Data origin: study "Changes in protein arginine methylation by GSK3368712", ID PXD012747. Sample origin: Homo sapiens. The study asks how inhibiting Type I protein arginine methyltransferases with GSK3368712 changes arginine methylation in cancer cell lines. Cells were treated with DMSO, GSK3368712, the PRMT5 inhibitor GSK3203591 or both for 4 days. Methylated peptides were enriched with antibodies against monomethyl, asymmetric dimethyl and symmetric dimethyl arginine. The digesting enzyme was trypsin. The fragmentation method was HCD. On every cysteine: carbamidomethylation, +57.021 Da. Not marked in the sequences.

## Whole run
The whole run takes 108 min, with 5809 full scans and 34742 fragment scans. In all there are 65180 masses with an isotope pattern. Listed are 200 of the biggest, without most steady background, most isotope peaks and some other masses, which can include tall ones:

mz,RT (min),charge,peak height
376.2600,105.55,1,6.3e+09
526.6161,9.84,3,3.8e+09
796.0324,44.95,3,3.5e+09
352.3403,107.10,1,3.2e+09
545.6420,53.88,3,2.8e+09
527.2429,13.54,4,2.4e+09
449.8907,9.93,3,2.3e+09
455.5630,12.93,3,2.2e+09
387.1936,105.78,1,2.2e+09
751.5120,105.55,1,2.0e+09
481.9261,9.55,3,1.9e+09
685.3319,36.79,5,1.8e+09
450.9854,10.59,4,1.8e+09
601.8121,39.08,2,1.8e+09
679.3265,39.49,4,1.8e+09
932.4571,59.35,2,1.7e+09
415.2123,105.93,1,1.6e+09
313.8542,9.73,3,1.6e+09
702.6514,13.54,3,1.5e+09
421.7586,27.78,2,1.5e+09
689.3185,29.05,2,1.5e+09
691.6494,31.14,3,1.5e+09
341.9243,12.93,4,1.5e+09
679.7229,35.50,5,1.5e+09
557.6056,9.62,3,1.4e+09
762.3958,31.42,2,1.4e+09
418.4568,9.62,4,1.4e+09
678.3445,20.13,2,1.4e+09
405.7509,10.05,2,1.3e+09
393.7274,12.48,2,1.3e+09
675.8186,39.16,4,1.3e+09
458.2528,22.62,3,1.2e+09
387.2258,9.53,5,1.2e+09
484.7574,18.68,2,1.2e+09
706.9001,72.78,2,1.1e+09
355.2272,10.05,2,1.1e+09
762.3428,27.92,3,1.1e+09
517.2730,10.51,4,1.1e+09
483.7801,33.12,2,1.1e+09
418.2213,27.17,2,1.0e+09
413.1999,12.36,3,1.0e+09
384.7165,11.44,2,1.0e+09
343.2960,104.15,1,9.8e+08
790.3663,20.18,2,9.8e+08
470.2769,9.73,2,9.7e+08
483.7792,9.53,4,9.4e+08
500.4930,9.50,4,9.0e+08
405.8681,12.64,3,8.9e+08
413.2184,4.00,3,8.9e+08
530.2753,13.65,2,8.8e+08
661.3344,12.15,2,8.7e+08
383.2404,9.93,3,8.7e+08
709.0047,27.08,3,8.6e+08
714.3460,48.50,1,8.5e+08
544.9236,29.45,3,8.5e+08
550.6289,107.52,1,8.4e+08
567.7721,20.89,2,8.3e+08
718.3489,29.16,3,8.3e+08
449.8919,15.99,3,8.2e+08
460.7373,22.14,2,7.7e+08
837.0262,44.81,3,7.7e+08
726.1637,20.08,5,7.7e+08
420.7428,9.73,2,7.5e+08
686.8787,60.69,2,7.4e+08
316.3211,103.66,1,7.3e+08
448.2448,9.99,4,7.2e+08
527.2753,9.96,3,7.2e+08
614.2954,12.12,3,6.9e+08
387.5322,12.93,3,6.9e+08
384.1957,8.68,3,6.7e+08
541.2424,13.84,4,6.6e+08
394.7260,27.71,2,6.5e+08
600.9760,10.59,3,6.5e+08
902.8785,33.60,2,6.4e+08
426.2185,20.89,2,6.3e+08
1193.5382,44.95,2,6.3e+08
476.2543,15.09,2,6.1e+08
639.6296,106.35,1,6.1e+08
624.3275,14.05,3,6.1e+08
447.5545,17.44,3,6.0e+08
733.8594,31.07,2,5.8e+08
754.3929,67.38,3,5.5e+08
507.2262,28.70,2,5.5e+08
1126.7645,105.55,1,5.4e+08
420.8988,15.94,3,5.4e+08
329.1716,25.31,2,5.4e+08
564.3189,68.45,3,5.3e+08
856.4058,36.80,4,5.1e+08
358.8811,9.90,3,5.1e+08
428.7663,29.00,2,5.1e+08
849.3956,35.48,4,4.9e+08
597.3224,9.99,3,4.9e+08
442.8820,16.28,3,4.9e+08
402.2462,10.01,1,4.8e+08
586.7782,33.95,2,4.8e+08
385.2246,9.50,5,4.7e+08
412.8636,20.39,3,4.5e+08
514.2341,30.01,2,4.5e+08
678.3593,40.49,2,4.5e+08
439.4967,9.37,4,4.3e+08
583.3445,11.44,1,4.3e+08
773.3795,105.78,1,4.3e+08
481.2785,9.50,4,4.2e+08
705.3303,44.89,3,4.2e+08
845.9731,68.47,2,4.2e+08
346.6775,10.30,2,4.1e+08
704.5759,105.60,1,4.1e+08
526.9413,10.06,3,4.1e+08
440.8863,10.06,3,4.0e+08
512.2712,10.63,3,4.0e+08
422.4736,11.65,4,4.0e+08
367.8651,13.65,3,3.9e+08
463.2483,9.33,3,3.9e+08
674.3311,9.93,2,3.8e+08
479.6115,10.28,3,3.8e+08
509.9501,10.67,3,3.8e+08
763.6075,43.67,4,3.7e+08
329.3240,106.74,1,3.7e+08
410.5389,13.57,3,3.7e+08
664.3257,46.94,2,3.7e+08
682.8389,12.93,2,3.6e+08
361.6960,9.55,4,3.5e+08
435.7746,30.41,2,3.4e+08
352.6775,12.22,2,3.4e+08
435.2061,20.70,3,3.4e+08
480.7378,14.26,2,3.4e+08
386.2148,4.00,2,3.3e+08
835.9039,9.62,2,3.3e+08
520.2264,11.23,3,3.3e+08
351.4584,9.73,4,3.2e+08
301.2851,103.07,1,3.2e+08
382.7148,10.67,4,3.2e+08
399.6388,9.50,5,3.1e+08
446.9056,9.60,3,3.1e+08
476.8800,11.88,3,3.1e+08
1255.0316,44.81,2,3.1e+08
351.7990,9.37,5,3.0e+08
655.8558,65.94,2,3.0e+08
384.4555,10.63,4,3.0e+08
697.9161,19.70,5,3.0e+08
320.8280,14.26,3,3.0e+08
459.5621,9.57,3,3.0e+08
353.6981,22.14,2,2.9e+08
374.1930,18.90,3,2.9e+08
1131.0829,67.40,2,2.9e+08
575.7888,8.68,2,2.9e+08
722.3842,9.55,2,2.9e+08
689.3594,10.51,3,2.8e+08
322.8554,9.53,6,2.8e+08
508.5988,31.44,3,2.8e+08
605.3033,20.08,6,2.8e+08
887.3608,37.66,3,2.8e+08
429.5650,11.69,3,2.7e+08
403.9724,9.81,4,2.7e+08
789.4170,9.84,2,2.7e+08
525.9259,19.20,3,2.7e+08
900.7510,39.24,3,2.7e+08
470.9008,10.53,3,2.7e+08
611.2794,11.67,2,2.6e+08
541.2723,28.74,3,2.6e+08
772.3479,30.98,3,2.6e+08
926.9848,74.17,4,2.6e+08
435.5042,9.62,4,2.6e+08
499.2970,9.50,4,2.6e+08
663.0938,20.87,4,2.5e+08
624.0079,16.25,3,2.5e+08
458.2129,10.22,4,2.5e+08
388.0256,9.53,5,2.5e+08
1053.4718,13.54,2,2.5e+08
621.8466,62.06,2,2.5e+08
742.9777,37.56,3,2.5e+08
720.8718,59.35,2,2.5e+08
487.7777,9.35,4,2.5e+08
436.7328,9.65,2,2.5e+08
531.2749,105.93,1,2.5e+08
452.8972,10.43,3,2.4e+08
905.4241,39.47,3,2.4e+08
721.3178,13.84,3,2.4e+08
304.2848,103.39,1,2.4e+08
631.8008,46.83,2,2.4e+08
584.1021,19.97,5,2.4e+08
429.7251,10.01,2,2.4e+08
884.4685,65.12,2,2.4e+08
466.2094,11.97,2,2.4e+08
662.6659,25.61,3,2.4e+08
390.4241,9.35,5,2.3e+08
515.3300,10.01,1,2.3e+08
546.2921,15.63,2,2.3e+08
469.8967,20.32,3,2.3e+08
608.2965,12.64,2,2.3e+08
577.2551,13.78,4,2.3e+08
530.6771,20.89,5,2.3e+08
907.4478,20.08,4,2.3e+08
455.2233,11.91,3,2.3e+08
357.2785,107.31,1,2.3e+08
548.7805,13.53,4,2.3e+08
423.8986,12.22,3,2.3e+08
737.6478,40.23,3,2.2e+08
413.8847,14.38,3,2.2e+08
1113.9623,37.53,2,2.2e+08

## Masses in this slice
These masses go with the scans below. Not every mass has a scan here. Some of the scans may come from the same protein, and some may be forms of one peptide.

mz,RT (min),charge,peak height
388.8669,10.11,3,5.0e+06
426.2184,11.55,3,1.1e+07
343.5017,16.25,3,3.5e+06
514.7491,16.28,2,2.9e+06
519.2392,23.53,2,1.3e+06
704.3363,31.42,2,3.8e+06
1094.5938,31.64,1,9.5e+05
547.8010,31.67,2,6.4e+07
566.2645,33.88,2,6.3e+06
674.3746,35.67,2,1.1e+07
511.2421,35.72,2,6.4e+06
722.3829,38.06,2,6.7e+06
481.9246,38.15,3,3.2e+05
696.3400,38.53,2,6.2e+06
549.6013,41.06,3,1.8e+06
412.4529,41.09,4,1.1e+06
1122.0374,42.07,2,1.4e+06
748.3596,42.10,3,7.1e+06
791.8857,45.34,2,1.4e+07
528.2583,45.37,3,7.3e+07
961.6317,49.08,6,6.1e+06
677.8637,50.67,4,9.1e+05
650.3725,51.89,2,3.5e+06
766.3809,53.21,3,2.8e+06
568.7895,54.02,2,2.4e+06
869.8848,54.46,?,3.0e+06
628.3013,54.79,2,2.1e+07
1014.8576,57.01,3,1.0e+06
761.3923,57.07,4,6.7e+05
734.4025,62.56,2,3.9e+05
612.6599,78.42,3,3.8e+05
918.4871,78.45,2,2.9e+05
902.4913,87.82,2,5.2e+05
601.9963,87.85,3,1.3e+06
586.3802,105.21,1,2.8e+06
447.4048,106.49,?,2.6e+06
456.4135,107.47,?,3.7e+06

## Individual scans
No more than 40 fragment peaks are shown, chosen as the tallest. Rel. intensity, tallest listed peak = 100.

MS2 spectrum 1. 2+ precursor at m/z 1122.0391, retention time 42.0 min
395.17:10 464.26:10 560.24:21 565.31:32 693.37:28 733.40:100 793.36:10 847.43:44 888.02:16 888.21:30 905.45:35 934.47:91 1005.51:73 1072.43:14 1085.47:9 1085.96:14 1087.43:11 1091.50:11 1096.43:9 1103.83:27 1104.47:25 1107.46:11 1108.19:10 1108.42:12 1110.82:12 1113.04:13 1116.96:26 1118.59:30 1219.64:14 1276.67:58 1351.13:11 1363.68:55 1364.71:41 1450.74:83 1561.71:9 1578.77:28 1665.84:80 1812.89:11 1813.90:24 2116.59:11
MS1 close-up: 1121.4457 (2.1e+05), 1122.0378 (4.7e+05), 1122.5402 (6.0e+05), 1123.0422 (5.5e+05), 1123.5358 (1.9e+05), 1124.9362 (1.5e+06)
Best candidate: GAGSSAFSQSSGTLASNPATFQR[Methyl] 99%
Assigned peaks: 464.26 y3, 560.24 b7-H2O, 565.31 y4, 733.40 y6, 793.36 b9, 847.43 y7, 934.47 y8, 1005.51 y9, 1107.46 b13-H2O, 1113.04 p-H2O²⁺, 1118.59 y10, 1219.64 y11, 1276.67 y12, 1363.68 y13, 1450.74 y14, 1578.77 y15, 1665.84 y16, 1812.89 y17, 1813.90 y17 M+1

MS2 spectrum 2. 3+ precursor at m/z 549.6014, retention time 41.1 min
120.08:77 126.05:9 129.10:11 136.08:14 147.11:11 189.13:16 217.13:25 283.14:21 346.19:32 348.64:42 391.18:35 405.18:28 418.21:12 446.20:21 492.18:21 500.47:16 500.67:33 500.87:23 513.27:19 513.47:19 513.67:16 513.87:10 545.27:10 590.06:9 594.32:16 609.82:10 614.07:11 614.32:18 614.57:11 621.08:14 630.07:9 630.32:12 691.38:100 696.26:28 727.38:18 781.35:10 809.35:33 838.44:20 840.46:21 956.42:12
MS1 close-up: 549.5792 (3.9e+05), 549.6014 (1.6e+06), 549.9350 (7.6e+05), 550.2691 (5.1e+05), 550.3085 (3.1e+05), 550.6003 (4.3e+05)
Best candidate: CHGHFGLFPANYVK 90%
Assigned peaks: 120.08 imm F, 129.10 y1-H2O, 136.08 imm Y, 147.11 y1, 283.14 int PAN, 346.19 y6²⁺, 348.64 b6²⁺, 405.18 b7²⁺, 446.20 int PANY, 492.18 b4, 545.27 int PANYV, 594.32 y5, 691.38 y6, 696.26 b6, 781.35 a7, 809.35 b7, 838.44 y7, 956.42 b8

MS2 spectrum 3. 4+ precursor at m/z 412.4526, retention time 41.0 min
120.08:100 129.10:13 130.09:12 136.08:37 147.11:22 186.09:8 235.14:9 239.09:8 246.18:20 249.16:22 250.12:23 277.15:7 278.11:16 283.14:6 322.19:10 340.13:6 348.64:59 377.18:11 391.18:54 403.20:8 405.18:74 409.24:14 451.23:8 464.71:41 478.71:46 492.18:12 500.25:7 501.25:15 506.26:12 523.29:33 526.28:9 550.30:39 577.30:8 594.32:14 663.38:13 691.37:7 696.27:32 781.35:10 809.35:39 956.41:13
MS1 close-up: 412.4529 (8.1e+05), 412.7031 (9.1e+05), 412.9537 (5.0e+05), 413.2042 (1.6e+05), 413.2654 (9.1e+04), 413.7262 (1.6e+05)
The same neutral mass as scan 2, in a different charge state and at about the same time. The peaks in common include scan 2's b6, b6²⁺, b7, b7²⁺, b8, y1, y5 and y6.
Best candidate: CHGHFGLFPANYVK 99%
Assigned peaks: 120.08 imm F, 129.10 y1-H2O, 130.09 y1-NH3, 136.08 imm Y, 147.11 y1, 186.09 int AN, 246.18 y2, 250.12 int NY-CO, 278.11 int NY, 283.14 int PAN, 348.64 b6²⁺, 377.18 int NYV, 405.18 b7²⁺, 409.24 y3, 478.71 b8²⁺, 492.18 b4, 506.26 y4-NH3, 523.29 y4, 577.30 y5-NH3, 594.32 y5, 691.37 y6, 696.27 b6, 781.35 a7, 809.35 b7, 956.41 b8

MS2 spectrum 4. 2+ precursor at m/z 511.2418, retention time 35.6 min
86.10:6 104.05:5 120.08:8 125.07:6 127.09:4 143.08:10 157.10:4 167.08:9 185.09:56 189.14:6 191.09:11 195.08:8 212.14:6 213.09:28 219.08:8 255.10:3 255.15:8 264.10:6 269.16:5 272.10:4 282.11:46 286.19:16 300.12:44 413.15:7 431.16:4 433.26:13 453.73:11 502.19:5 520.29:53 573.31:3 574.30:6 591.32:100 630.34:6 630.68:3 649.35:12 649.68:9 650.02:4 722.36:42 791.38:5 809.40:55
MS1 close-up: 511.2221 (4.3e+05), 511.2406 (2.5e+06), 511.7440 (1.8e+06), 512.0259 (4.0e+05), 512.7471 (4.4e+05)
Best candidate: DPSMASFPR[Methyl] 99%
Assigned peaks: 104.05 imm M, 120.08 imm F, 185.09 a2, 189.14 y1, 191.09 int SM-CO, 195.08 b2-H2O, 213.09 b2, 219.08 int SM, 269.16 y2-NH3, 282.11 b3-H2O, 286.19 y2, 300.12 b3, 413.15 b4-H2O, 431.16 b4, 433.26 y3, 453.73 y8²⁺, 502.19 b5, 520.29 y4, 573.31 y5-H2O, 574.30 y5-NH3, 591.32 y5, 722.36 y6, 791.38 y7-H2O, 809.40 y7

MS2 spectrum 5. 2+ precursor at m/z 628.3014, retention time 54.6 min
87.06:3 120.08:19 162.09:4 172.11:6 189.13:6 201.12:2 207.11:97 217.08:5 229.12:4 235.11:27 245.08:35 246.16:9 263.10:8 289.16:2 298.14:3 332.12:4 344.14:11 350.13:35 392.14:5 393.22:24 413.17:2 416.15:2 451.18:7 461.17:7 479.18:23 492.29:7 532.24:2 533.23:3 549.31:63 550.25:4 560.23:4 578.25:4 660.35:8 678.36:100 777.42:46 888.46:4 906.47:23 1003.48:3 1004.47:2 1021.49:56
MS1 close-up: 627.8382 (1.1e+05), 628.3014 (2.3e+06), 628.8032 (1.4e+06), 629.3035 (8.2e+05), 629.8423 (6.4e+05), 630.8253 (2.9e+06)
Best candidate: SFDEVEGVFGR[Methyl] 99%
Assigned peaks: 120.08 imm F, 172.11 y1-NH3, 189.13 y1, 201.12 int EV-CO, 207.11 a2, 217.08 int DE-CO, 229.12 int EV, 235.11 b2, 245.08 int DE, 246.16 y2, 263.10 int FD, 332.12 b3-H2O, 344.14 int DEV, 350.13 b3, 392.14 int FDE, 393.22 y3, 451.18 a4, 461.17 b4-H2O, 479.18 b4, 492.29 y4, 549.31 y5, 550.25 a5, 560.23 b5-H2O, 578.25 b5, 660.35 y6-H2O, 678.36 y6, 777.42 y7, 888.46 y8-H2O, 906.47 y8, 1003.48 y9-H2O, 1004.47 y9-NH3, 1021.49 y9

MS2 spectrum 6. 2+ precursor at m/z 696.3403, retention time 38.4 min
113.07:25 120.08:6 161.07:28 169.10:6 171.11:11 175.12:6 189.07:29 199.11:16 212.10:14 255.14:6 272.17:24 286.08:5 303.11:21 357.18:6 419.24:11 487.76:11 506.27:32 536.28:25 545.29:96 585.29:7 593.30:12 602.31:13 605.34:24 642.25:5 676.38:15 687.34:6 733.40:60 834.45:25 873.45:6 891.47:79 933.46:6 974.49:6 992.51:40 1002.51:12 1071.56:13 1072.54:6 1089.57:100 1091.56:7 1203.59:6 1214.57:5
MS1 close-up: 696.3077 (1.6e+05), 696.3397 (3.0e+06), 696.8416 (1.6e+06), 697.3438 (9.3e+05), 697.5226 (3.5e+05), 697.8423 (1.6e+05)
Best candidate: GMNPTGTGAVSFPR 99%
Assigned peaks: 120.08 imm F, 161.07 a2, 171.11 int AV, 175.12 y1, 189.07 b2, 199.11 int PT, 212.10 int NP, 255.14 y2-NH3, 272.17 y2, 286.08 b3-NH3, 303.11 b3, 357.18 int PTGT, 419.24 y3, 487.76 y10-H2O²⁺, 506.27 y4, 536.28 y11-H2O²⁺, 545.29 y11²⁺, 593.30 y12-H2O²⁺, 602.31 y12²⁺, 605.34 y5, 642.25 b7-NH3, 676.38 y6, 687.34 p-H2O²⁺, 733.40 y7, 834.45 y8, 873.45 y9-H2O, 891.47 y9, 992.51 y10, 1071.56 y11-H2O, 1072.54 y11-NH3, 1089.57 y11

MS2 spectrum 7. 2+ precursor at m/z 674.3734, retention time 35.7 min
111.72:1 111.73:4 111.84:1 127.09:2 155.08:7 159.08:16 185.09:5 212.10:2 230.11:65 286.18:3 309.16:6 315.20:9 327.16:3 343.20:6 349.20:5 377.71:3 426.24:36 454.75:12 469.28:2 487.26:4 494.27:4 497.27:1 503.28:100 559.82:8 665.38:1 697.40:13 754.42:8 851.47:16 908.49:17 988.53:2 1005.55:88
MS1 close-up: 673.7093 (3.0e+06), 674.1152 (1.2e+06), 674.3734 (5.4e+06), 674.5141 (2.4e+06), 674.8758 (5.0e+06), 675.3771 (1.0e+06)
Best candidate: TGALPGPGPLSNPR[Methyl] 99%
Assigned peaks: 127.09 int PG-CO, 155.08 int PG, 159.08 b2, 212.10 b3-H2O, 230.11 b3, 286.18 y2, 309.16 int PGPG, 315.20 a4, 343.20 b4, 377.71 y7²⁺, 426.24 y8²⁺, 454.75 y9²⁺, 469.28 a6, 487.26 y4, 494.27 y10-H2O²⁺, 497.27 b6, 503.28 y10²⁺, 559.82 y11²⁺, 697.40 y6, 754.42 y7, 851.47 y8, 908.49 y9, 988.53 y10-NH3, 1005.55 y10

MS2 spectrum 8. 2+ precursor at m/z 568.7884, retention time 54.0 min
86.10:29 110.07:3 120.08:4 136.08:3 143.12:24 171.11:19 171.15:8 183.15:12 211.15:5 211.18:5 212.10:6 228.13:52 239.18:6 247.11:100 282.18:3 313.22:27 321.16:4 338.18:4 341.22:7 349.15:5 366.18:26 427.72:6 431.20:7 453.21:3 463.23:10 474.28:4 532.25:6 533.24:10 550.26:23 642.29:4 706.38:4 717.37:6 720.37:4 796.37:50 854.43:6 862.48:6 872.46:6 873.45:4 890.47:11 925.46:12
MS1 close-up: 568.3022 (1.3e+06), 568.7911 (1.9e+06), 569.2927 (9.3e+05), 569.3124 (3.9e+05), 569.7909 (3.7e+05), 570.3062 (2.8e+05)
Best candidate: GIGLPGPNPSPM 90%
Assigned peaks: 86.10 imm L/I, 143.12 a2, 171.11 b2, 183.15 int LP-CO, 211.15 int LP, 212.10 int PN, 228.13 b3, 247.11 y2, 313.22 a4, 341.22 b4, 366.18 int PGPN, 431.20 y4, 550.26 int PGPNPS, 642.29 y6, 706.38 b8, 796.37 y8, 862.48 a10, 872.46 b10-H2O, 873.45 b10-NH3, 890.47 b10

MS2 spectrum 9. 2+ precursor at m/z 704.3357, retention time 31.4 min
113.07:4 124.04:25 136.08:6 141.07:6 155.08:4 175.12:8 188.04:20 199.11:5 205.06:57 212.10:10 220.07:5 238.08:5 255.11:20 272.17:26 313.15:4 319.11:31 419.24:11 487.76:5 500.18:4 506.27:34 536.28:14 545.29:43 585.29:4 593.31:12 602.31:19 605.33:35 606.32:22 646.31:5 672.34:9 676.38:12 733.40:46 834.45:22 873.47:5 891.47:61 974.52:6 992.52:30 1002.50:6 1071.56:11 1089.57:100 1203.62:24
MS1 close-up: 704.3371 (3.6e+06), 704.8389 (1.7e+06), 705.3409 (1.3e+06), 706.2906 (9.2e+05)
Relative to scan 6, this peptide measures about 15.99 Da heavier. Shared peaks include scan 6's y6, y7, y8, y9, y10, y11, y11²⁺ and y12²⁺. Shifted by that mass: that scan's b2 to 205.06, b3 to 319.11.
Best candidate: GM[Oxidation]NPTGTGAVSFPR 99%
Assigned peaks: 141.07 b2-CH4SO, 175.12 y1, 199.11 int PT, 205.06 b2, 212.10 int NP, 255.11 b3-CH4SO, 272.17 y2, 313.15 int NPT, 319.11 b3, 419.24 y3, 487.76 y10-H2O²⁺, 500.18 b5-NH3, 506.27 y4, 536.28 y11-H2O²⁺, 545.29 y11²⁺, 593.31 y12-H2O²⁺, 602.31 y12²⁺, 672.34 p-CH4SO²⁺, 676.38 y6, 733.40 y7, 834.45 y8, 873.47 y9-H2O, 891.47 y9, 992.52 y10, 1071.56 y11-H2O, 1089.57 y11, 1203.62 y12

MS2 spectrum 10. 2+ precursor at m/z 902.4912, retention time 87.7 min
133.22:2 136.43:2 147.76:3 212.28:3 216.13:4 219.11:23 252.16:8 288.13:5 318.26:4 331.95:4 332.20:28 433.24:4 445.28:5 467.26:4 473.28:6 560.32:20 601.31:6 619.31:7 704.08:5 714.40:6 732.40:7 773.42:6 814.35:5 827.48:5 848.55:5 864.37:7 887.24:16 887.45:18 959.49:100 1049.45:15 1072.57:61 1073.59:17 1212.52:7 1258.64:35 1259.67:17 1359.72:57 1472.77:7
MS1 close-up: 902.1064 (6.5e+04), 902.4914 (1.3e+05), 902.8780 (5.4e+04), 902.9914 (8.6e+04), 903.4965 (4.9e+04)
Best candidate: FALITWIGENVSGLQR 99%
Assigned peaks: 219.11 b2, 288.13 int TW, 332.20 b3, 445.28 b4, 473.28 y4, 560.32 y5, 714.40 b6-H2O, 732.40 b6, 773.42 y7, 827.48 b7-H2O, 959.49 y9, 1072.57 y10, 1472.77 y13

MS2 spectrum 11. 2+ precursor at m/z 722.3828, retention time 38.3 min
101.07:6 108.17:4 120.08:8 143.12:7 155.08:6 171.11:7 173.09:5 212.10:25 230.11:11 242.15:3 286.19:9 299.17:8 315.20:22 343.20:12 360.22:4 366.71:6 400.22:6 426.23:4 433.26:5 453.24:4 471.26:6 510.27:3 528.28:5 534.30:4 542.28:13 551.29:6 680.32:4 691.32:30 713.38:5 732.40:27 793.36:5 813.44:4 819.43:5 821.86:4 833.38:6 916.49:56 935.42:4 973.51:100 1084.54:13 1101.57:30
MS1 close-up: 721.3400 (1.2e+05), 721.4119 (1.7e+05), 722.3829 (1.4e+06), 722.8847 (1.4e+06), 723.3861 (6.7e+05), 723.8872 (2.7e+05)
Best candidate: ATGLQGPSPTTFPR[Methyl] 99%
Assigned peaks: 101.07 imm Q, 120.08 imm F, 143.12 int GL-CO, 155.08 b2-H2O, 171.11 int GL, 173.09 b2, 212.10 b3-H2O, 230.11 b3, 242.15 int LQ, 286.19 y2, 299.17 int GLQ, 315.20 a4, 343.20 b4, 400.22 int TGLQ, 433.26 y3, 453.24 b5-H2O, 471.26 b5, 510.27 b6-H2O, 528.28 b6, 534.30 y4, 542.28 y10-H2O²⁺, 551.29 y10²⁺, 713.38 p-H2O²⁺, 732.40 y6, 819.43 y7, 916.49 y8, 973.51 y9, 1084.54 y10-NH3, 1101.57 y10

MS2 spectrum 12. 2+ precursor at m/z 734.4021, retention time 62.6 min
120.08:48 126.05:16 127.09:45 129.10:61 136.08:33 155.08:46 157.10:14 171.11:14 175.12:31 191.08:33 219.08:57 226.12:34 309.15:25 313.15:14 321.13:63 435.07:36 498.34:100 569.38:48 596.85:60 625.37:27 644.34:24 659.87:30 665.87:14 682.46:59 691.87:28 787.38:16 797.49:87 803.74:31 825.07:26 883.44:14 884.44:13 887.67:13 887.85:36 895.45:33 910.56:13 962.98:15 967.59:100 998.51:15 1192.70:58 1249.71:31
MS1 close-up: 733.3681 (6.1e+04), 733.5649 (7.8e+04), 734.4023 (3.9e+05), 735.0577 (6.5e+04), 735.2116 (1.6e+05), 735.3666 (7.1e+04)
Best candidate: M[Oxidation]AGPQGLDLAPILR 99%
Assigned peaks: 155.08 b2-CH4SO, 171.11 int GL, 175.12 y1, 191.08 a2, 219.08 b2, 226.12 int PQ, 309.15 b4-CH4SO, 498.34 y4, 569.38 y5, 596.85 y11²⁺, 625.37 y12²⁺, 682.46 y6, 797.49 y7, 910.56 y8, 967.59 y9, 1192.70 y11, 1249.71 y12

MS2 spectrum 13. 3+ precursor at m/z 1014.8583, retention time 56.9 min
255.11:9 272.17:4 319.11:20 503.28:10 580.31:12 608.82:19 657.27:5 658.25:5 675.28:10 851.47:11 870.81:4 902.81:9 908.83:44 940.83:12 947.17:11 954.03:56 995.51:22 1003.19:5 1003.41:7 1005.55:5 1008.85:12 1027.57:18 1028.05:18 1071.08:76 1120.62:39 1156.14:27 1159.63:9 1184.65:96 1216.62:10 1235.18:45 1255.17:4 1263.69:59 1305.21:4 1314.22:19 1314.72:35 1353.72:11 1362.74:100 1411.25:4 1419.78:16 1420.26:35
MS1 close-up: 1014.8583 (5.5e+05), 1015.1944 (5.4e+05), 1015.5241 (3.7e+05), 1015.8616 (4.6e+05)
Relative to scan 9, this peptide measures about 1634.90 Da heavier. Recurring here: scan 9's b3 and y2. Moved by the same mass, divided by the ion's charge: that scan's y11²⁺ to 1362.74 (y29²⁺ here), y12²⁺ to 1419.78 (y30²⁺ here).
Best candidate: GM[Oxidation]NPTGTGAVSFPRPGGLLGPGPGPGPTLNPR 99%
Assigned peaks: 255.11 b3-CH4SO, 272.17 y2, 319.11 b3, 503.28 y10²⁺, 580.31 y12²⁺, 608.82 y13²⁺, 657.27 b7-H2O, 658.25 b7-NH3, 675.28 b7, 851.47 y8, 908.83 y29³⁺, 954.03 y20²⁺, 1005.55 y10, 1008.85 p-H2O³⁺, 1027.57 y21²⁺, 1071.08 y22²⁺, 1120.62 y23²⁺, 1156.14 y24²⁺, 1159.63 y12, 1184.65 y25²⁺, 1216.62 y13, 1235.18 y26²⁺, 1255.17 y27-NH3²⁺, 1263.69 y27²⁺, 1305.21 y28-H2O²⁺, 1314.22 y28²⁺, 1314.72 y28²⁺ M+1, 1353.72 y29-H2O²⁺, 1362.74 y29²⁺, 1411.25 y30-NH3²⁺, 1419.78 y30²⁺

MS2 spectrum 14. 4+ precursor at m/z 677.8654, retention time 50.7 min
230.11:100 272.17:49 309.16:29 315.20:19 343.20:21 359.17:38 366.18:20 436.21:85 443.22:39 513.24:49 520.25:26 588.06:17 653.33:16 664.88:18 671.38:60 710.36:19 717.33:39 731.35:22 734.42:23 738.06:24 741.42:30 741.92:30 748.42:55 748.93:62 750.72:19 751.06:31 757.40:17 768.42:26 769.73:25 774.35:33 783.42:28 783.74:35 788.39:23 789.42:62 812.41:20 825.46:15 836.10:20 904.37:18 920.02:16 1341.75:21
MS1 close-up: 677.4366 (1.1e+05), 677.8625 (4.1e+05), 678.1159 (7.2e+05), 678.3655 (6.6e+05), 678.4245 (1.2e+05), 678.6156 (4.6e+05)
Best candidate: TGALPGPGPLSNPR[Dimethyl]LGGLPGPGPM[Oxidation]SNPR 30%
Assigned peaks: 230.11 b3, 272.17 y2, 309.16 int PGPG, 315.20 a4, 343.20 b4, 359.17 y6²⁺, 436.21 y8²⁺, 513.24 y10²⁺, 653.33 y6-CH4SO, 710.36 y7-CH4SO, 717.33 y6, 738.06 y22³⁺, 748.42 b16-H2O²⁺, 748.93 b16-H2O²⁺ M+1, 774.35 y7, 789.42 y24³⁺

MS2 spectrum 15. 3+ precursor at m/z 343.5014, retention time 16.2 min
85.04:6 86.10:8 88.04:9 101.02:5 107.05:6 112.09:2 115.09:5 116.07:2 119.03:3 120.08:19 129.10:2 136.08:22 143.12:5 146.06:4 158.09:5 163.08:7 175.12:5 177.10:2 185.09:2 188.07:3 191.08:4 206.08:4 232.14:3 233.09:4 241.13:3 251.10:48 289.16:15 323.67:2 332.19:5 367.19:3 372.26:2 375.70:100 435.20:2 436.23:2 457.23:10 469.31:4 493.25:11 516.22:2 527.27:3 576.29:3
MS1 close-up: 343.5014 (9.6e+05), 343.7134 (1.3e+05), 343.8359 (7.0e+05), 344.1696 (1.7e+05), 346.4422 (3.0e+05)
Best candidate: DYSR[Methyl]GFGGR 99%
Assigned peaks: 88.04 a1, 112.09 imm R-NH3, 120.08 imm F, 136.08 imm Y, 158.09 y1-NH3, 175.12 y1, 232.14 y2, 251.10 a2, 289.16 y3, 323.67 y6-NH3²⁺, 332.19 y6²⁺, 367.19 y7-NH3²⁺, 375.70 y7²⁺, 436.23 y4, 457.23 y8²⁺, 493.25 y5

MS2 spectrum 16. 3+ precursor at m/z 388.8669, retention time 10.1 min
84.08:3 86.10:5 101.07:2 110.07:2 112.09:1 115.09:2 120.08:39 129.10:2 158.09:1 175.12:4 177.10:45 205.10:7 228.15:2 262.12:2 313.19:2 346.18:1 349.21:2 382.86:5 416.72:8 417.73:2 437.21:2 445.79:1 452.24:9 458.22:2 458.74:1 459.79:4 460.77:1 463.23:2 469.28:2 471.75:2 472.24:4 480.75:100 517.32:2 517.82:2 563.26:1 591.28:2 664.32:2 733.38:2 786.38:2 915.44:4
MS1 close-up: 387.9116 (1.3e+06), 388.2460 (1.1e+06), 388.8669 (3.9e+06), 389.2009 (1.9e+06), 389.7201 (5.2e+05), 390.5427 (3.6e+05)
Best candidate: GFGAGR[Dimethyl]GGSGGTR 40%
Assigned peaks: 112.09 imm R-NH3, 120.08 imm F, 158.09 y1-NH3, 175.12 y1, 177.10 a2, 205.10 b2, 262.12 b3, 382.86 p-H2O³⁺, 416.72 y9²⁺, 452.24 y10²⁺, 471.75 y11-H2O²⁺, 472.24 y11-NH3²⁺, 480.75 y11²⁺, 591.28 y7

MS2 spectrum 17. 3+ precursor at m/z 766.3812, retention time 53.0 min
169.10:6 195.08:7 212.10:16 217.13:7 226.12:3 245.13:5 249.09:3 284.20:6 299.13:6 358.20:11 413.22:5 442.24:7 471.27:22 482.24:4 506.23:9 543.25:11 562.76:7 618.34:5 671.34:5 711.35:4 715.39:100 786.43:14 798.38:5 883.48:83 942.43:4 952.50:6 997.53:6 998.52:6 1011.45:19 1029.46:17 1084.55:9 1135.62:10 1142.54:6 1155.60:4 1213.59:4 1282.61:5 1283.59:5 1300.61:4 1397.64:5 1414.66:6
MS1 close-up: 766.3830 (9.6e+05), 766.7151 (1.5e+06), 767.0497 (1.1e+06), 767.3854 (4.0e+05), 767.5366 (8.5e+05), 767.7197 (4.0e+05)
Best candidate: NPSPFPASSGSLASNPAPFPAGAR 95%; else PNSPFPASSGSLASNPAPFPAGAR 5%
The order of two neighbouring residues is in doubt.
Assigned peaks (top candidate): 169.10 int PA, 195.08 b2-NH3, 212.10 b2, 217.13 int PF-CO, 226.12 int PAG, 245.13 int PF, 299.13 b3, 358.20 y7²⁺, 413.22 int PFPA, 442.24 y9²⁺, 471.27 y5, 543.25 b5, 618.34 y6, 711.35 b7, 715.39 y7, 786.43 y8, 798.38 b8, 883.48 y9, 942.43 b10, 997.53 y10, 1011.45 b11-H2O, 1029.46 b11, 1084.55 y11, 1142.54 b12, 1155.60 y12, 1213.59 b13, 1282.61 b14-H2O, 1283.59 b14-NH3, 1300.61 b14, 1397.64 b15-NH3, 1414.66 b15

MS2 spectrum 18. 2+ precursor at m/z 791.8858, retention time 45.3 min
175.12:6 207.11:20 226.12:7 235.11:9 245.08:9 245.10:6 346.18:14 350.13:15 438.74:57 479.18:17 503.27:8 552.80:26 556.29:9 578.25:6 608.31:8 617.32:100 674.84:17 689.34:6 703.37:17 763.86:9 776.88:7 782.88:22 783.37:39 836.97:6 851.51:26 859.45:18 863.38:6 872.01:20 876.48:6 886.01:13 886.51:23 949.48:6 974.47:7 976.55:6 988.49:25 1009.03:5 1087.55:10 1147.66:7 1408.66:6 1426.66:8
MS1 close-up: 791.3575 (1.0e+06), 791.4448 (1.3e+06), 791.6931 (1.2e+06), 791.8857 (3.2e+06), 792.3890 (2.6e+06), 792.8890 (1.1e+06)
Against scan 5, this peptide measures about 327.17 Da heavier. The peaks in common include that scan's b2, b3, b4 and b5. Shifted by that mass: that scan's y5 to 876.48 (y9 here).
Best candidate: SFDEVEGVFGR[Methyl]GGGR 99%
Assigned peaks: 175.12 y1, 207.11 a2, 235.11 b2, 245.08 int DE, 346.18 y4, 350.13 b3, 438.74 y9²⁺, 479.18 b4, 503.27 y10²⁺, 552.80 y11²⁺, 556.29 y6-NH3, 578.25 b5, 608.31 y12-H2O²⁺, 617.32 y12²⁺, 674.84 y13²⁺, 703.37 y7-NH3, 782.88 p-H2O²⁺, 783.37 p-NH3²⁺, 859.45 y9-NH3, 863.38 b8, 876.48 y9, 988.49 y10-NH3, 1087.55 y11-NH3, 1408.66 b14

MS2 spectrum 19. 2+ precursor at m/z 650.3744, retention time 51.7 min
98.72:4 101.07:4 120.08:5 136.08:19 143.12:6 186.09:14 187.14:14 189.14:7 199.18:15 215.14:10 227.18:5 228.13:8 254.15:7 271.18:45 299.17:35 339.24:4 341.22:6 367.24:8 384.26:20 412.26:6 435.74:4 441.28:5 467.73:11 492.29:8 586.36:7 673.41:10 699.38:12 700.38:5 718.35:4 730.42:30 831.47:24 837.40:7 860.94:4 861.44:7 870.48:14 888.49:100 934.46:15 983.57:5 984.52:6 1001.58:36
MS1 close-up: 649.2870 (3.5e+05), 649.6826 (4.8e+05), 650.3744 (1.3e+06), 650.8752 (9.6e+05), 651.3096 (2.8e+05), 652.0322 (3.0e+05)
Best candidate: AGGLLGTGSGLNLR[Methyl] 99%
Assigned peaks: 101.07 a2, 186.09 b3, 189.14 y1, 199.18 int LL-CO, 227.18 int LL, 228.13 int LN, 271.18 a4, 299.17 b4, 341.22 int LNL, 384.26 a5, 412.26 b5, 435.74 y9-H2O²⁺, 492.29 y10-H2O²⁺, 586.36 y5, 673.41 y6, 730.42 y7, 831.47 y8, 870.48 y9-H2O, 888.49 y9, 983.57 y10-H2O, 1001.58 y10

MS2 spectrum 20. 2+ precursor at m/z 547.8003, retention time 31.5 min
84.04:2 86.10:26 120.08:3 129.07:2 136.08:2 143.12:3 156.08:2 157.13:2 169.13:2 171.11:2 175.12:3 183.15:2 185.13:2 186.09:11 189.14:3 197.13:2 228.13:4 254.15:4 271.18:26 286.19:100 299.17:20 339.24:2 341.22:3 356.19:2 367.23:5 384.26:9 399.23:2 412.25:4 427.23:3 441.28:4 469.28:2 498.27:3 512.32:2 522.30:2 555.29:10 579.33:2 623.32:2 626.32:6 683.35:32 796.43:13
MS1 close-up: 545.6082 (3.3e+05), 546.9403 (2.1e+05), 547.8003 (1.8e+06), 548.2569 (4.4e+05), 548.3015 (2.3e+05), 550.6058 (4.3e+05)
Best candidate: AGGLLGAGPDPR[Methyl] 99%
Assigned peaks: 86.10 imm L/I, 129.07 b2, 143.12 int GL-CO, 171.11 int GL, 186.09 b3, 189.14 y1, 228.13 int GGL, 271.18 a4, 286.19 y2, 299.17 b4, 341.22 int GGLL, 384.26 a5, 412.25 b5, 441.28 a6, 469.28 b6, 498.27 y4, 522.30 b7-H2O, 555.29 y5, 579.33 b8-H2O, 626.32 y6, 683.35 y7, 796.43 y8

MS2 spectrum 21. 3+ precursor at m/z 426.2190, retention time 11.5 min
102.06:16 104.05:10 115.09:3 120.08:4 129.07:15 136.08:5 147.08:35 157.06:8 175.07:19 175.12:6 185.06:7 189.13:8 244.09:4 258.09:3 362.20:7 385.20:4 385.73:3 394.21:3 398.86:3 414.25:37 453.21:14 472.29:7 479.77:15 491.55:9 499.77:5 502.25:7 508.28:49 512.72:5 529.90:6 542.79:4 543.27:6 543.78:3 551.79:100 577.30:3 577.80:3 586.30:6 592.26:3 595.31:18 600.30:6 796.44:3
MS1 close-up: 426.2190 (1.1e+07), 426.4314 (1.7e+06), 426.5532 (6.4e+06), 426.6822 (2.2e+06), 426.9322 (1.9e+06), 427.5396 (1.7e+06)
Best candidate: SSSGMGGR[Methyl]APLSR 98%
Assigned peaks: 104.05 imm M, 147.08 a2, 157.06 b2-H2O, 175.07 b2, 175.12 y1, 244.09 b3-H2O, 385.73 y7²⁺, 414.25 y8²⁺, 472.29 y4, 479.77 y9²⁺, 499.77 y10-NH3²⁺, 508.28 y10²⁺, 542.79 y11-H2O²⁺, 551.79 y11²⁺, 586.30 y12-H2O²⁺, 595.31 y12²⁺

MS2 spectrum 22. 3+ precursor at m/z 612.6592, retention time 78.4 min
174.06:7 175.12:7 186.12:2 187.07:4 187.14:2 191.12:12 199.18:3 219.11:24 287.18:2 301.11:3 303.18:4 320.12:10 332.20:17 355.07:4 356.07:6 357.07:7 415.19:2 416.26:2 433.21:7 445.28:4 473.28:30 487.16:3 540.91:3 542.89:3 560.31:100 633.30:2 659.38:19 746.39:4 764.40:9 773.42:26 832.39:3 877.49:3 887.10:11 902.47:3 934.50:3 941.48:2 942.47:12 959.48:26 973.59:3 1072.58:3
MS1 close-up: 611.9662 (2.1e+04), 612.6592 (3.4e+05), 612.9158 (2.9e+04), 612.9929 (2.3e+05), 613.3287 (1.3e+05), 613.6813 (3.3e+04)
Relative to scan 10, the neutral mass is about 31.99 Da heavier. Shared peaks include that scan's b2, b3, b4, y4, y5, y7, y9 and y10. Moved by the same mass: scan 10's b6 to 764.40.
Best candidate: FALITW[Dioxidation]IGENVSGLQR 90%
Assigned peaks: 175.12 y1, 187.07 int GE, 191.12 a2, 219.11 b2, 301.11 int GEN, 303.18 y2, 320.12 int TW[Dioxidation], 332.20 b3, 416.26 y3, 433.21 int ITW[Dioxidation], 445.28 b4, 473.28 y4, 560.31 y5, 659.38 y6, 746.39 b6-H2O, 764.40 b6, 773.42 y7, 877.49 b7, 902.47 y8, 934.50 b8, 941.48 y9-H2O, 942.47 y9-NH3, 959.48 y9, 1072.58 y10

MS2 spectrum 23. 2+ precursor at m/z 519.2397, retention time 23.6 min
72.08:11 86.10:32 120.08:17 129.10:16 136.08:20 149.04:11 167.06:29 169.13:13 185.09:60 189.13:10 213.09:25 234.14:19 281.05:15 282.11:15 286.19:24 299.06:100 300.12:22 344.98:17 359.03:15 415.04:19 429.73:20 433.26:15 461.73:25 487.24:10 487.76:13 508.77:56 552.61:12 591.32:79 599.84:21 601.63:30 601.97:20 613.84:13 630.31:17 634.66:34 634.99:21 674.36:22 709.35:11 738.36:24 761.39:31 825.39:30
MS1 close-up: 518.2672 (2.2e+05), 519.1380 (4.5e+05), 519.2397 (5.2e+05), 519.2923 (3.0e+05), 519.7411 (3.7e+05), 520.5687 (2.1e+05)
Against scan 4, this peptide measures about 16.00 Da heavier. Shared peaks include that scan's b2, b3, y1, y2, y3 and y5. Shifted by that mass, divided by the ion's charge: that scan's y6 to 738.36, y7 to 825.39, y8²⁺ to 461.73.
Best candidate: DPSM[Oxidation]ASFPR[Methyl] 99%
Assigned peaks: 120.08 imm F, 185.09 a2, 189.13 y1, 213.09 b2, 282.11 b3-H2O, 286.19 y2, 300.12 b3, 429.73 y8-CH4SO²⁺, 433.26 y3, 461.73 y8²⁺, 487.24 p-CH4SO²⁺, 591.32 y5, 674.36 y6-CH4SO, 738.36 y6, 761.39 y7-CH4SO, 825.39 y7

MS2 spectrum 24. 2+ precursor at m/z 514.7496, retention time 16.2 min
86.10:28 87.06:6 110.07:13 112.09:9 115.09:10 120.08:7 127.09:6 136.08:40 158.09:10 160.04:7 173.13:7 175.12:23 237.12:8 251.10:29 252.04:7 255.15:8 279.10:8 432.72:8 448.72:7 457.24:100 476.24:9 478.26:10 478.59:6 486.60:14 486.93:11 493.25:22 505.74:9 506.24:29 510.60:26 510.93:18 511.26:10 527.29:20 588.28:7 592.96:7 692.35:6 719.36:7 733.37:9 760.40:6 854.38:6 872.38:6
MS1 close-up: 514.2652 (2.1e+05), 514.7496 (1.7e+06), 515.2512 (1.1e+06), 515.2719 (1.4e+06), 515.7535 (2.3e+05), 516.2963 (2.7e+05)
Same neutral mass as scan 15, in a different charge state and at about the same time. Recurring here: that scan's y1, y5 and y8²⁺.
Best candidate: DYSR[Methyl]GFGGR 95%
Assigned peaks: 112.09 imm R-NH3, 120.08 imm F, 136.08 imm Y, 158.09 y1-NH3, 175.12 y1, 251.10 a2, 279.10 b2, 448.72 y8-NH3²⁺, 457.24 y8²⁺, 493.25 y5, 505.74 p-H2O²⁺, 506.24 p-NH3²⁺, 733.37 y7-NH3, 854.38 b8

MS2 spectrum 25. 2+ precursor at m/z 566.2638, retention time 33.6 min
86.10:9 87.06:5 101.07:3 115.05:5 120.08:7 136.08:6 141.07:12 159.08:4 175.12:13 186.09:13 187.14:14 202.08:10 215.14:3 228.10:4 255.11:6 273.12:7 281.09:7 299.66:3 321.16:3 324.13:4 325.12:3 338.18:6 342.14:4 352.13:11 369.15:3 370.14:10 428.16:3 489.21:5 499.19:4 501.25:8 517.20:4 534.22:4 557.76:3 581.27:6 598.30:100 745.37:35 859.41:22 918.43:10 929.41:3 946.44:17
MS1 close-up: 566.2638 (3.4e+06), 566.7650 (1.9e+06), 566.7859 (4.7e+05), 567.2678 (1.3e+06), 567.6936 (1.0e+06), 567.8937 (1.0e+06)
Best candidate: GGASNFPYYR 99%
Assigned peaks: 87.06 a2, 115.05 b2, 120.08 imm F, 136.08 imm Y, 141.07 int AS-H2O, 159.08 int AS, 175.12 y1, 186.09 b3, 202.08 int SN, 255.11 b4-H2O, 273.12 b4, 321.16 y2-NH3, 338.18 y2, 369.15 b5-H2O, 370.14 b5-NH3, 501.25 y3, 517.20 b6-NH3, 581.27 y4-NH3, 598.30 y4, 745.37 y5, 859.41 y6, 929.41 y7-NH3, 946.44 y7

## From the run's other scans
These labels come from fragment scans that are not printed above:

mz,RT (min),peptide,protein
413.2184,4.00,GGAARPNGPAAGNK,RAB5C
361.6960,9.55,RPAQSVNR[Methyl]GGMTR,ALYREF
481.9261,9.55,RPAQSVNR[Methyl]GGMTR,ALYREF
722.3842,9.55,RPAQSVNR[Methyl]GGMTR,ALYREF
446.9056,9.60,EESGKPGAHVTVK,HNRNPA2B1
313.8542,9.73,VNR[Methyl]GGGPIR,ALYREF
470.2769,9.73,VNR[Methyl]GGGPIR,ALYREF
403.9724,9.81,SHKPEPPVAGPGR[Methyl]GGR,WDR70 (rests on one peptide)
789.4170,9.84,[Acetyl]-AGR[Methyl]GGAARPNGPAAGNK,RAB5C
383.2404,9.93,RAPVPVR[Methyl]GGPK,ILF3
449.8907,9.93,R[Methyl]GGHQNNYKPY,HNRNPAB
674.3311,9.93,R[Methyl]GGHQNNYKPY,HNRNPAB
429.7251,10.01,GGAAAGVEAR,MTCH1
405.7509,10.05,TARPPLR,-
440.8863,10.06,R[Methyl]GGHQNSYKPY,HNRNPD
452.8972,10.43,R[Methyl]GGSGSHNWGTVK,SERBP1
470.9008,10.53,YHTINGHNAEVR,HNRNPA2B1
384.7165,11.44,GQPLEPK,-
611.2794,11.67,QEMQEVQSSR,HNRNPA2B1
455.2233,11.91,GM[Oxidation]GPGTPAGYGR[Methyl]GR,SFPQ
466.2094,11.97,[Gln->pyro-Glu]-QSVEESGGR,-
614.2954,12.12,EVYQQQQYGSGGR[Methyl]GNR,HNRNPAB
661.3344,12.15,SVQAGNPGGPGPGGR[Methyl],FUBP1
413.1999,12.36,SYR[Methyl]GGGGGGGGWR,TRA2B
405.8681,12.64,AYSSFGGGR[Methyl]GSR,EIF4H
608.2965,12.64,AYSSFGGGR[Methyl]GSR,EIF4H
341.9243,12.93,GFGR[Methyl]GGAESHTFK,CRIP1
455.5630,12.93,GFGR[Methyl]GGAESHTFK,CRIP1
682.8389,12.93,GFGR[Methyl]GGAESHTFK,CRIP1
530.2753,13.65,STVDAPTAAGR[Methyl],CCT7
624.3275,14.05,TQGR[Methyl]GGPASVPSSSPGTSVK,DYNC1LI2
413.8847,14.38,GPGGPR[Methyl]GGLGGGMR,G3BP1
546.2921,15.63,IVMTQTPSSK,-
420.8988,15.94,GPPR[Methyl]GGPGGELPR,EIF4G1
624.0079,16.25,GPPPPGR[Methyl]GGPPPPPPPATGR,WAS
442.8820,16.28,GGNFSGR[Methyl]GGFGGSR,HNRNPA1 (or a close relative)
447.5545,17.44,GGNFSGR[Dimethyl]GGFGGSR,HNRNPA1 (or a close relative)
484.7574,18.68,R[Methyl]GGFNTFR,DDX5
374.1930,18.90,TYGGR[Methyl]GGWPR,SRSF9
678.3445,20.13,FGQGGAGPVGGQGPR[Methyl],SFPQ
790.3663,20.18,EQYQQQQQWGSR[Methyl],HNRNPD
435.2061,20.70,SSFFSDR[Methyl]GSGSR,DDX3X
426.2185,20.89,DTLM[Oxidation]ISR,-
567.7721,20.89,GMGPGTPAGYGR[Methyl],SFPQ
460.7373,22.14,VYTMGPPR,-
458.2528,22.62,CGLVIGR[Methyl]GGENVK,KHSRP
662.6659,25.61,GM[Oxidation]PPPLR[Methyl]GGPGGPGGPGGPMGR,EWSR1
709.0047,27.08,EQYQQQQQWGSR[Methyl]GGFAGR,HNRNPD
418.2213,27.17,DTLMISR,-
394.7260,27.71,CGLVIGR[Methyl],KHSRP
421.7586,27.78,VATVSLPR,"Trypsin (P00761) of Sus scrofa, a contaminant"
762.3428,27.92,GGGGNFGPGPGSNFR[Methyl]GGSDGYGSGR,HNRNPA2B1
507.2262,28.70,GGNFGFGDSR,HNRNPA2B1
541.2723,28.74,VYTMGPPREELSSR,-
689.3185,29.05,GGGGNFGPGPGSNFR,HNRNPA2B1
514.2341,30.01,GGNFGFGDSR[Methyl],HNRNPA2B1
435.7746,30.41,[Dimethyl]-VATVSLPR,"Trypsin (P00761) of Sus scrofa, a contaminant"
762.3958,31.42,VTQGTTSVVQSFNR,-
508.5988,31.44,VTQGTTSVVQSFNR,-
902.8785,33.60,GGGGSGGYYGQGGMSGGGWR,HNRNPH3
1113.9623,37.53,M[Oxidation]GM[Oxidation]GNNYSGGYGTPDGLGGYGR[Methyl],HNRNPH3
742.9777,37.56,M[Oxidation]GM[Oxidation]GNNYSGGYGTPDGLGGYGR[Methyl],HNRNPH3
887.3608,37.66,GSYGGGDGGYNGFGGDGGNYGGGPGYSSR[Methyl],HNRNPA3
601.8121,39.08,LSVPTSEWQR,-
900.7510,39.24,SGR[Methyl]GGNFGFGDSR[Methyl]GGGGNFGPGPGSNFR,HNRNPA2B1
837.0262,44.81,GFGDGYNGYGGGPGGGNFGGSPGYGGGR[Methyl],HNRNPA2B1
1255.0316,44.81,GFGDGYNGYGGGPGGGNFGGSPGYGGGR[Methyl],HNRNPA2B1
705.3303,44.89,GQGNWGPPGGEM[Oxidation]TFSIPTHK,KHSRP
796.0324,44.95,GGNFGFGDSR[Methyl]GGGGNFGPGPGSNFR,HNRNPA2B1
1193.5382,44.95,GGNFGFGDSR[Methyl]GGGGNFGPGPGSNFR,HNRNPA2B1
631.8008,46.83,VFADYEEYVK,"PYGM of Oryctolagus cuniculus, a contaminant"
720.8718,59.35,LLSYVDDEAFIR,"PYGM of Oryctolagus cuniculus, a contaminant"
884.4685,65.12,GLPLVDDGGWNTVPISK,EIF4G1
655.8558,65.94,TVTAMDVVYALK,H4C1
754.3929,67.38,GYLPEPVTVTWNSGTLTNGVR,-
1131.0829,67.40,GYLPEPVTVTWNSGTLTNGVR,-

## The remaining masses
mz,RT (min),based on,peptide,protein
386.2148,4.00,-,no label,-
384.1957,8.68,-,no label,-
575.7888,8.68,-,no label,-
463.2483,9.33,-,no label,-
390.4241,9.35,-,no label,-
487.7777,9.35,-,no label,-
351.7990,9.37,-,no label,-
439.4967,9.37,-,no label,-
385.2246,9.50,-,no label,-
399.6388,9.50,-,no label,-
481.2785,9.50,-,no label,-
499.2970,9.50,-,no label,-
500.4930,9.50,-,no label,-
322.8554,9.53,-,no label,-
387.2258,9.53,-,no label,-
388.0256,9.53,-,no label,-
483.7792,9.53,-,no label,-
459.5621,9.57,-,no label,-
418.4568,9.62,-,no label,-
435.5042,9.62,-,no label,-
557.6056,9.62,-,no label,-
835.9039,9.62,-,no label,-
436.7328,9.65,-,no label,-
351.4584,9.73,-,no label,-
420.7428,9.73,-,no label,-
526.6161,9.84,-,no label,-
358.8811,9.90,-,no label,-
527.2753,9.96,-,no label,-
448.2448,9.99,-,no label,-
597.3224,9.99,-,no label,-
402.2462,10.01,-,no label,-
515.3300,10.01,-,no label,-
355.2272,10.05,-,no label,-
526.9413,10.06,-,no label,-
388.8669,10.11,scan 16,GFGAGR[Dimethyl]GGSGGTR (only a guess),"RBMXL1, if the peptide is right"
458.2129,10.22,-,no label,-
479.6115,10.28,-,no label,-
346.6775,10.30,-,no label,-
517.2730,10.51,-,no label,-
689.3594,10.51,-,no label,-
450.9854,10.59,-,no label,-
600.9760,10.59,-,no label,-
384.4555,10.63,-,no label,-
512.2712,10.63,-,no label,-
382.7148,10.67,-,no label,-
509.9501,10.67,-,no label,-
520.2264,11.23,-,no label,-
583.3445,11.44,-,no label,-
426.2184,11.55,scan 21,SSSGMGGR[Methyl]APLSR,RBMXL1
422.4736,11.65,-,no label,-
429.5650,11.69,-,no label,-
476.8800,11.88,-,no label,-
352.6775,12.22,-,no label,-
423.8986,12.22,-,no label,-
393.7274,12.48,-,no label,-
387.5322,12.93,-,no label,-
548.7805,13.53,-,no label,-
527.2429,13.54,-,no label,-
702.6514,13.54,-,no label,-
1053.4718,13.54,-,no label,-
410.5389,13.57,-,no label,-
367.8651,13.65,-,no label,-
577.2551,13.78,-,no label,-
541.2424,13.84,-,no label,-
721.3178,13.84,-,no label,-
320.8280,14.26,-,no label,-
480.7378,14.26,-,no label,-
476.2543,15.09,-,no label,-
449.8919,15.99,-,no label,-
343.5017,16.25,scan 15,DYSR[Methyl]GFGGR,HCLS1
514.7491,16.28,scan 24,DYSR[Methyl]GFGGR,HCLS1
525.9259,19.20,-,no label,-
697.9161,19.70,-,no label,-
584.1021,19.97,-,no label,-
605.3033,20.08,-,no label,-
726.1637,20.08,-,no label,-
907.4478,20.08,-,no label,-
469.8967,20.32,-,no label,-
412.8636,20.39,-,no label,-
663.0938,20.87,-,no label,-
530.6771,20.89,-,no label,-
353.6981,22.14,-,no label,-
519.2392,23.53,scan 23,DPSM[Oxidation]ASFPR[Methyl],DERPC
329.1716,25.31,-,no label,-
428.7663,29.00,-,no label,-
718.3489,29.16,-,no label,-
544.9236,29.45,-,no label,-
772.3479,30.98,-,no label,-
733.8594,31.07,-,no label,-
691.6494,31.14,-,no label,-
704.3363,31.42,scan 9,GM[Oxidation]NPTGTGAVSFPR,DERPC
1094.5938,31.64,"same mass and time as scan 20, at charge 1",AGGLLGAGPDPR[Methyl],DERPC
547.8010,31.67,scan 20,AGGLLGAGPDPR[Methyl],DERPC
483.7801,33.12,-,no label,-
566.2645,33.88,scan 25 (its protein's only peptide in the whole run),GGASNFPYYR,ZBTB5 (rests on one peptide)
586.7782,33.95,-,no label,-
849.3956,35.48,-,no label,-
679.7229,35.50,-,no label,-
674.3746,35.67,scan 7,TGALPGPGPLSNPR[Methyl],DERPC
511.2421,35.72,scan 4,DPSMASFPR[Methyl],DERPC
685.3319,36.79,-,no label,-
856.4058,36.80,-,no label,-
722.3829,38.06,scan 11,ATGLQGPSPTTFPR[Methyl],DERPC
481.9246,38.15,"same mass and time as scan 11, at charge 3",ATGLQGPSPTTFPR[Methyl],DERPC
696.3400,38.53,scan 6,GMNPTGTGAVSFPR,DERPC
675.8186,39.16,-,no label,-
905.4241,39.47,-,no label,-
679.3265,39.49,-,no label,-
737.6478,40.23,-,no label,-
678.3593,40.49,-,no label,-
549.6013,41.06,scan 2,CHGHFGLFPANYVK,HCLS1
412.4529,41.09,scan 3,CHGHFGLFPANYVK,HCLS1
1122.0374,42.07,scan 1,GAGSSAFSQSSGTLASNPATFQR[Methyl],DERPC
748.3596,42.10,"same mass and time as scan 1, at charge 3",GAGSSAFSQSSGTLASNPATFQR[Methyl],DERPC
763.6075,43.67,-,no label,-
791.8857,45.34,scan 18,SFDEVEGVFGR[Methyl]GGGR,GIGYF2
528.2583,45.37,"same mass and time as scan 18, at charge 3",SFDEVEGVFGR[Methyl]GGGR,GIGYF2
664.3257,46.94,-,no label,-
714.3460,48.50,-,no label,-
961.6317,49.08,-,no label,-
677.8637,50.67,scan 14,TGALPGPGPLSNPR[Dimethyl]LGGLPGPGPM[Oxidation]SNPR (only a guess),"DERPC, if the peptide is right"
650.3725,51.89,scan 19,AGGLLGTGSGLNLR[Methyl],DERPC
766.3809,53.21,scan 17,NPSPFPASSGSLASNPAPFPAGAR,DERPC
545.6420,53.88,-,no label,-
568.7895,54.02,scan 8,GIGLPGPNPSPM,DERPC
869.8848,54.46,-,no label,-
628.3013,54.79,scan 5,SFDEVEGVFGR[Methyl],GIGYF2
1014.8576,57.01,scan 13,GM[Oxidation]NPTGTGAVSFPRPGGLLGPGPGPGPTLNPR,DERPC
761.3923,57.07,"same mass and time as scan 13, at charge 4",GM[Oxidation]NPTGTGAVSFPRPGGLLGPGPGPGPTLNPR,DERPC
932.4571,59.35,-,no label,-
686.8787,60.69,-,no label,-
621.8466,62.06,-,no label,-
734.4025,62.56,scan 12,M[Oxidation]AGPQGLDLAPILR,DERPC
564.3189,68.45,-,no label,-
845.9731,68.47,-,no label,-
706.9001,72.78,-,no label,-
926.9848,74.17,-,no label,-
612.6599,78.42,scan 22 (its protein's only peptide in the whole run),FALITW[Dioxidation]IGENVSGLQR,COTL1 (rests on one peptide)
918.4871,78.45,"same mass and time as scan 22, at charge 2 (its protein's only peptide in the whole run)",FALITW[Dioxidation]IGENVSGLQR,COTL1 (rests on one peptide)
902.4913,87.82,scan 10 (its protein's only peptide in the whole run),FALITWIGENVSGLQR,COTL1 (rests on one peptide)
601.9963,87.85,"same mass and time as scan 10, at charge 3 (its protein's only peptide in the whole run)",FALITWIGENVSGLQR,COTL1 (rests on one peptide)
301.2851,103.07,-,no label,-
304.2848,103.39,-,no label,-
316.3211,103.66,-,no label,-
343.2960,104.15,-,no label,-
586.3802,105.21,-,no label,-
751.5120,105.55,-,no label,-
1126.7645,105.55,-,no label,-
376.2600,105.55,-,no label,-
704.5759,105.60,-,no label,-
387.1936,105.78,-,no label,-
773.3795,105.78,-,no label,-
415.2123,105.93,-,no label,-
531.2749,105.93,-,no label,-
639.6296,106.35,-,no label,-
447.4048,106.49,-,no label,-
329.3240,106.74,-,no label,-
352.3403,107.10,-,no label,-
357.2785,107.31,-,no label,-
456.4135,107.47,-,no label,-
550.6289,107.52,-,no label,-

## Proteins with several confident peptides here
- Scans 1, 4, 6, 7, 8, 9, 11, 12, 13, 17, 19, 20 and 23: 11 peptides of Decreased expression in renal and prostate cancer protein (DERPC, P0CG12). These scans cover residues 68-146, 161-172, 253-280, 323-334, 365-387 and 416-429 of its 524 residues. Scan 14 may belong here too.
- Scans 2, 3, 15 and 24: 2 peptides of Hematopoietic lineage cell-specific protein (HCLS1, P14317). These scans cover residues 152-160 and 470-483 of its 486 residues.
- Scans 5 and 18: 2 peptides of GRB10-interacting GYF protein 2 (GIGYF2, Q6Y7W6). These scans cover residues 139-153 of its 1299 residues.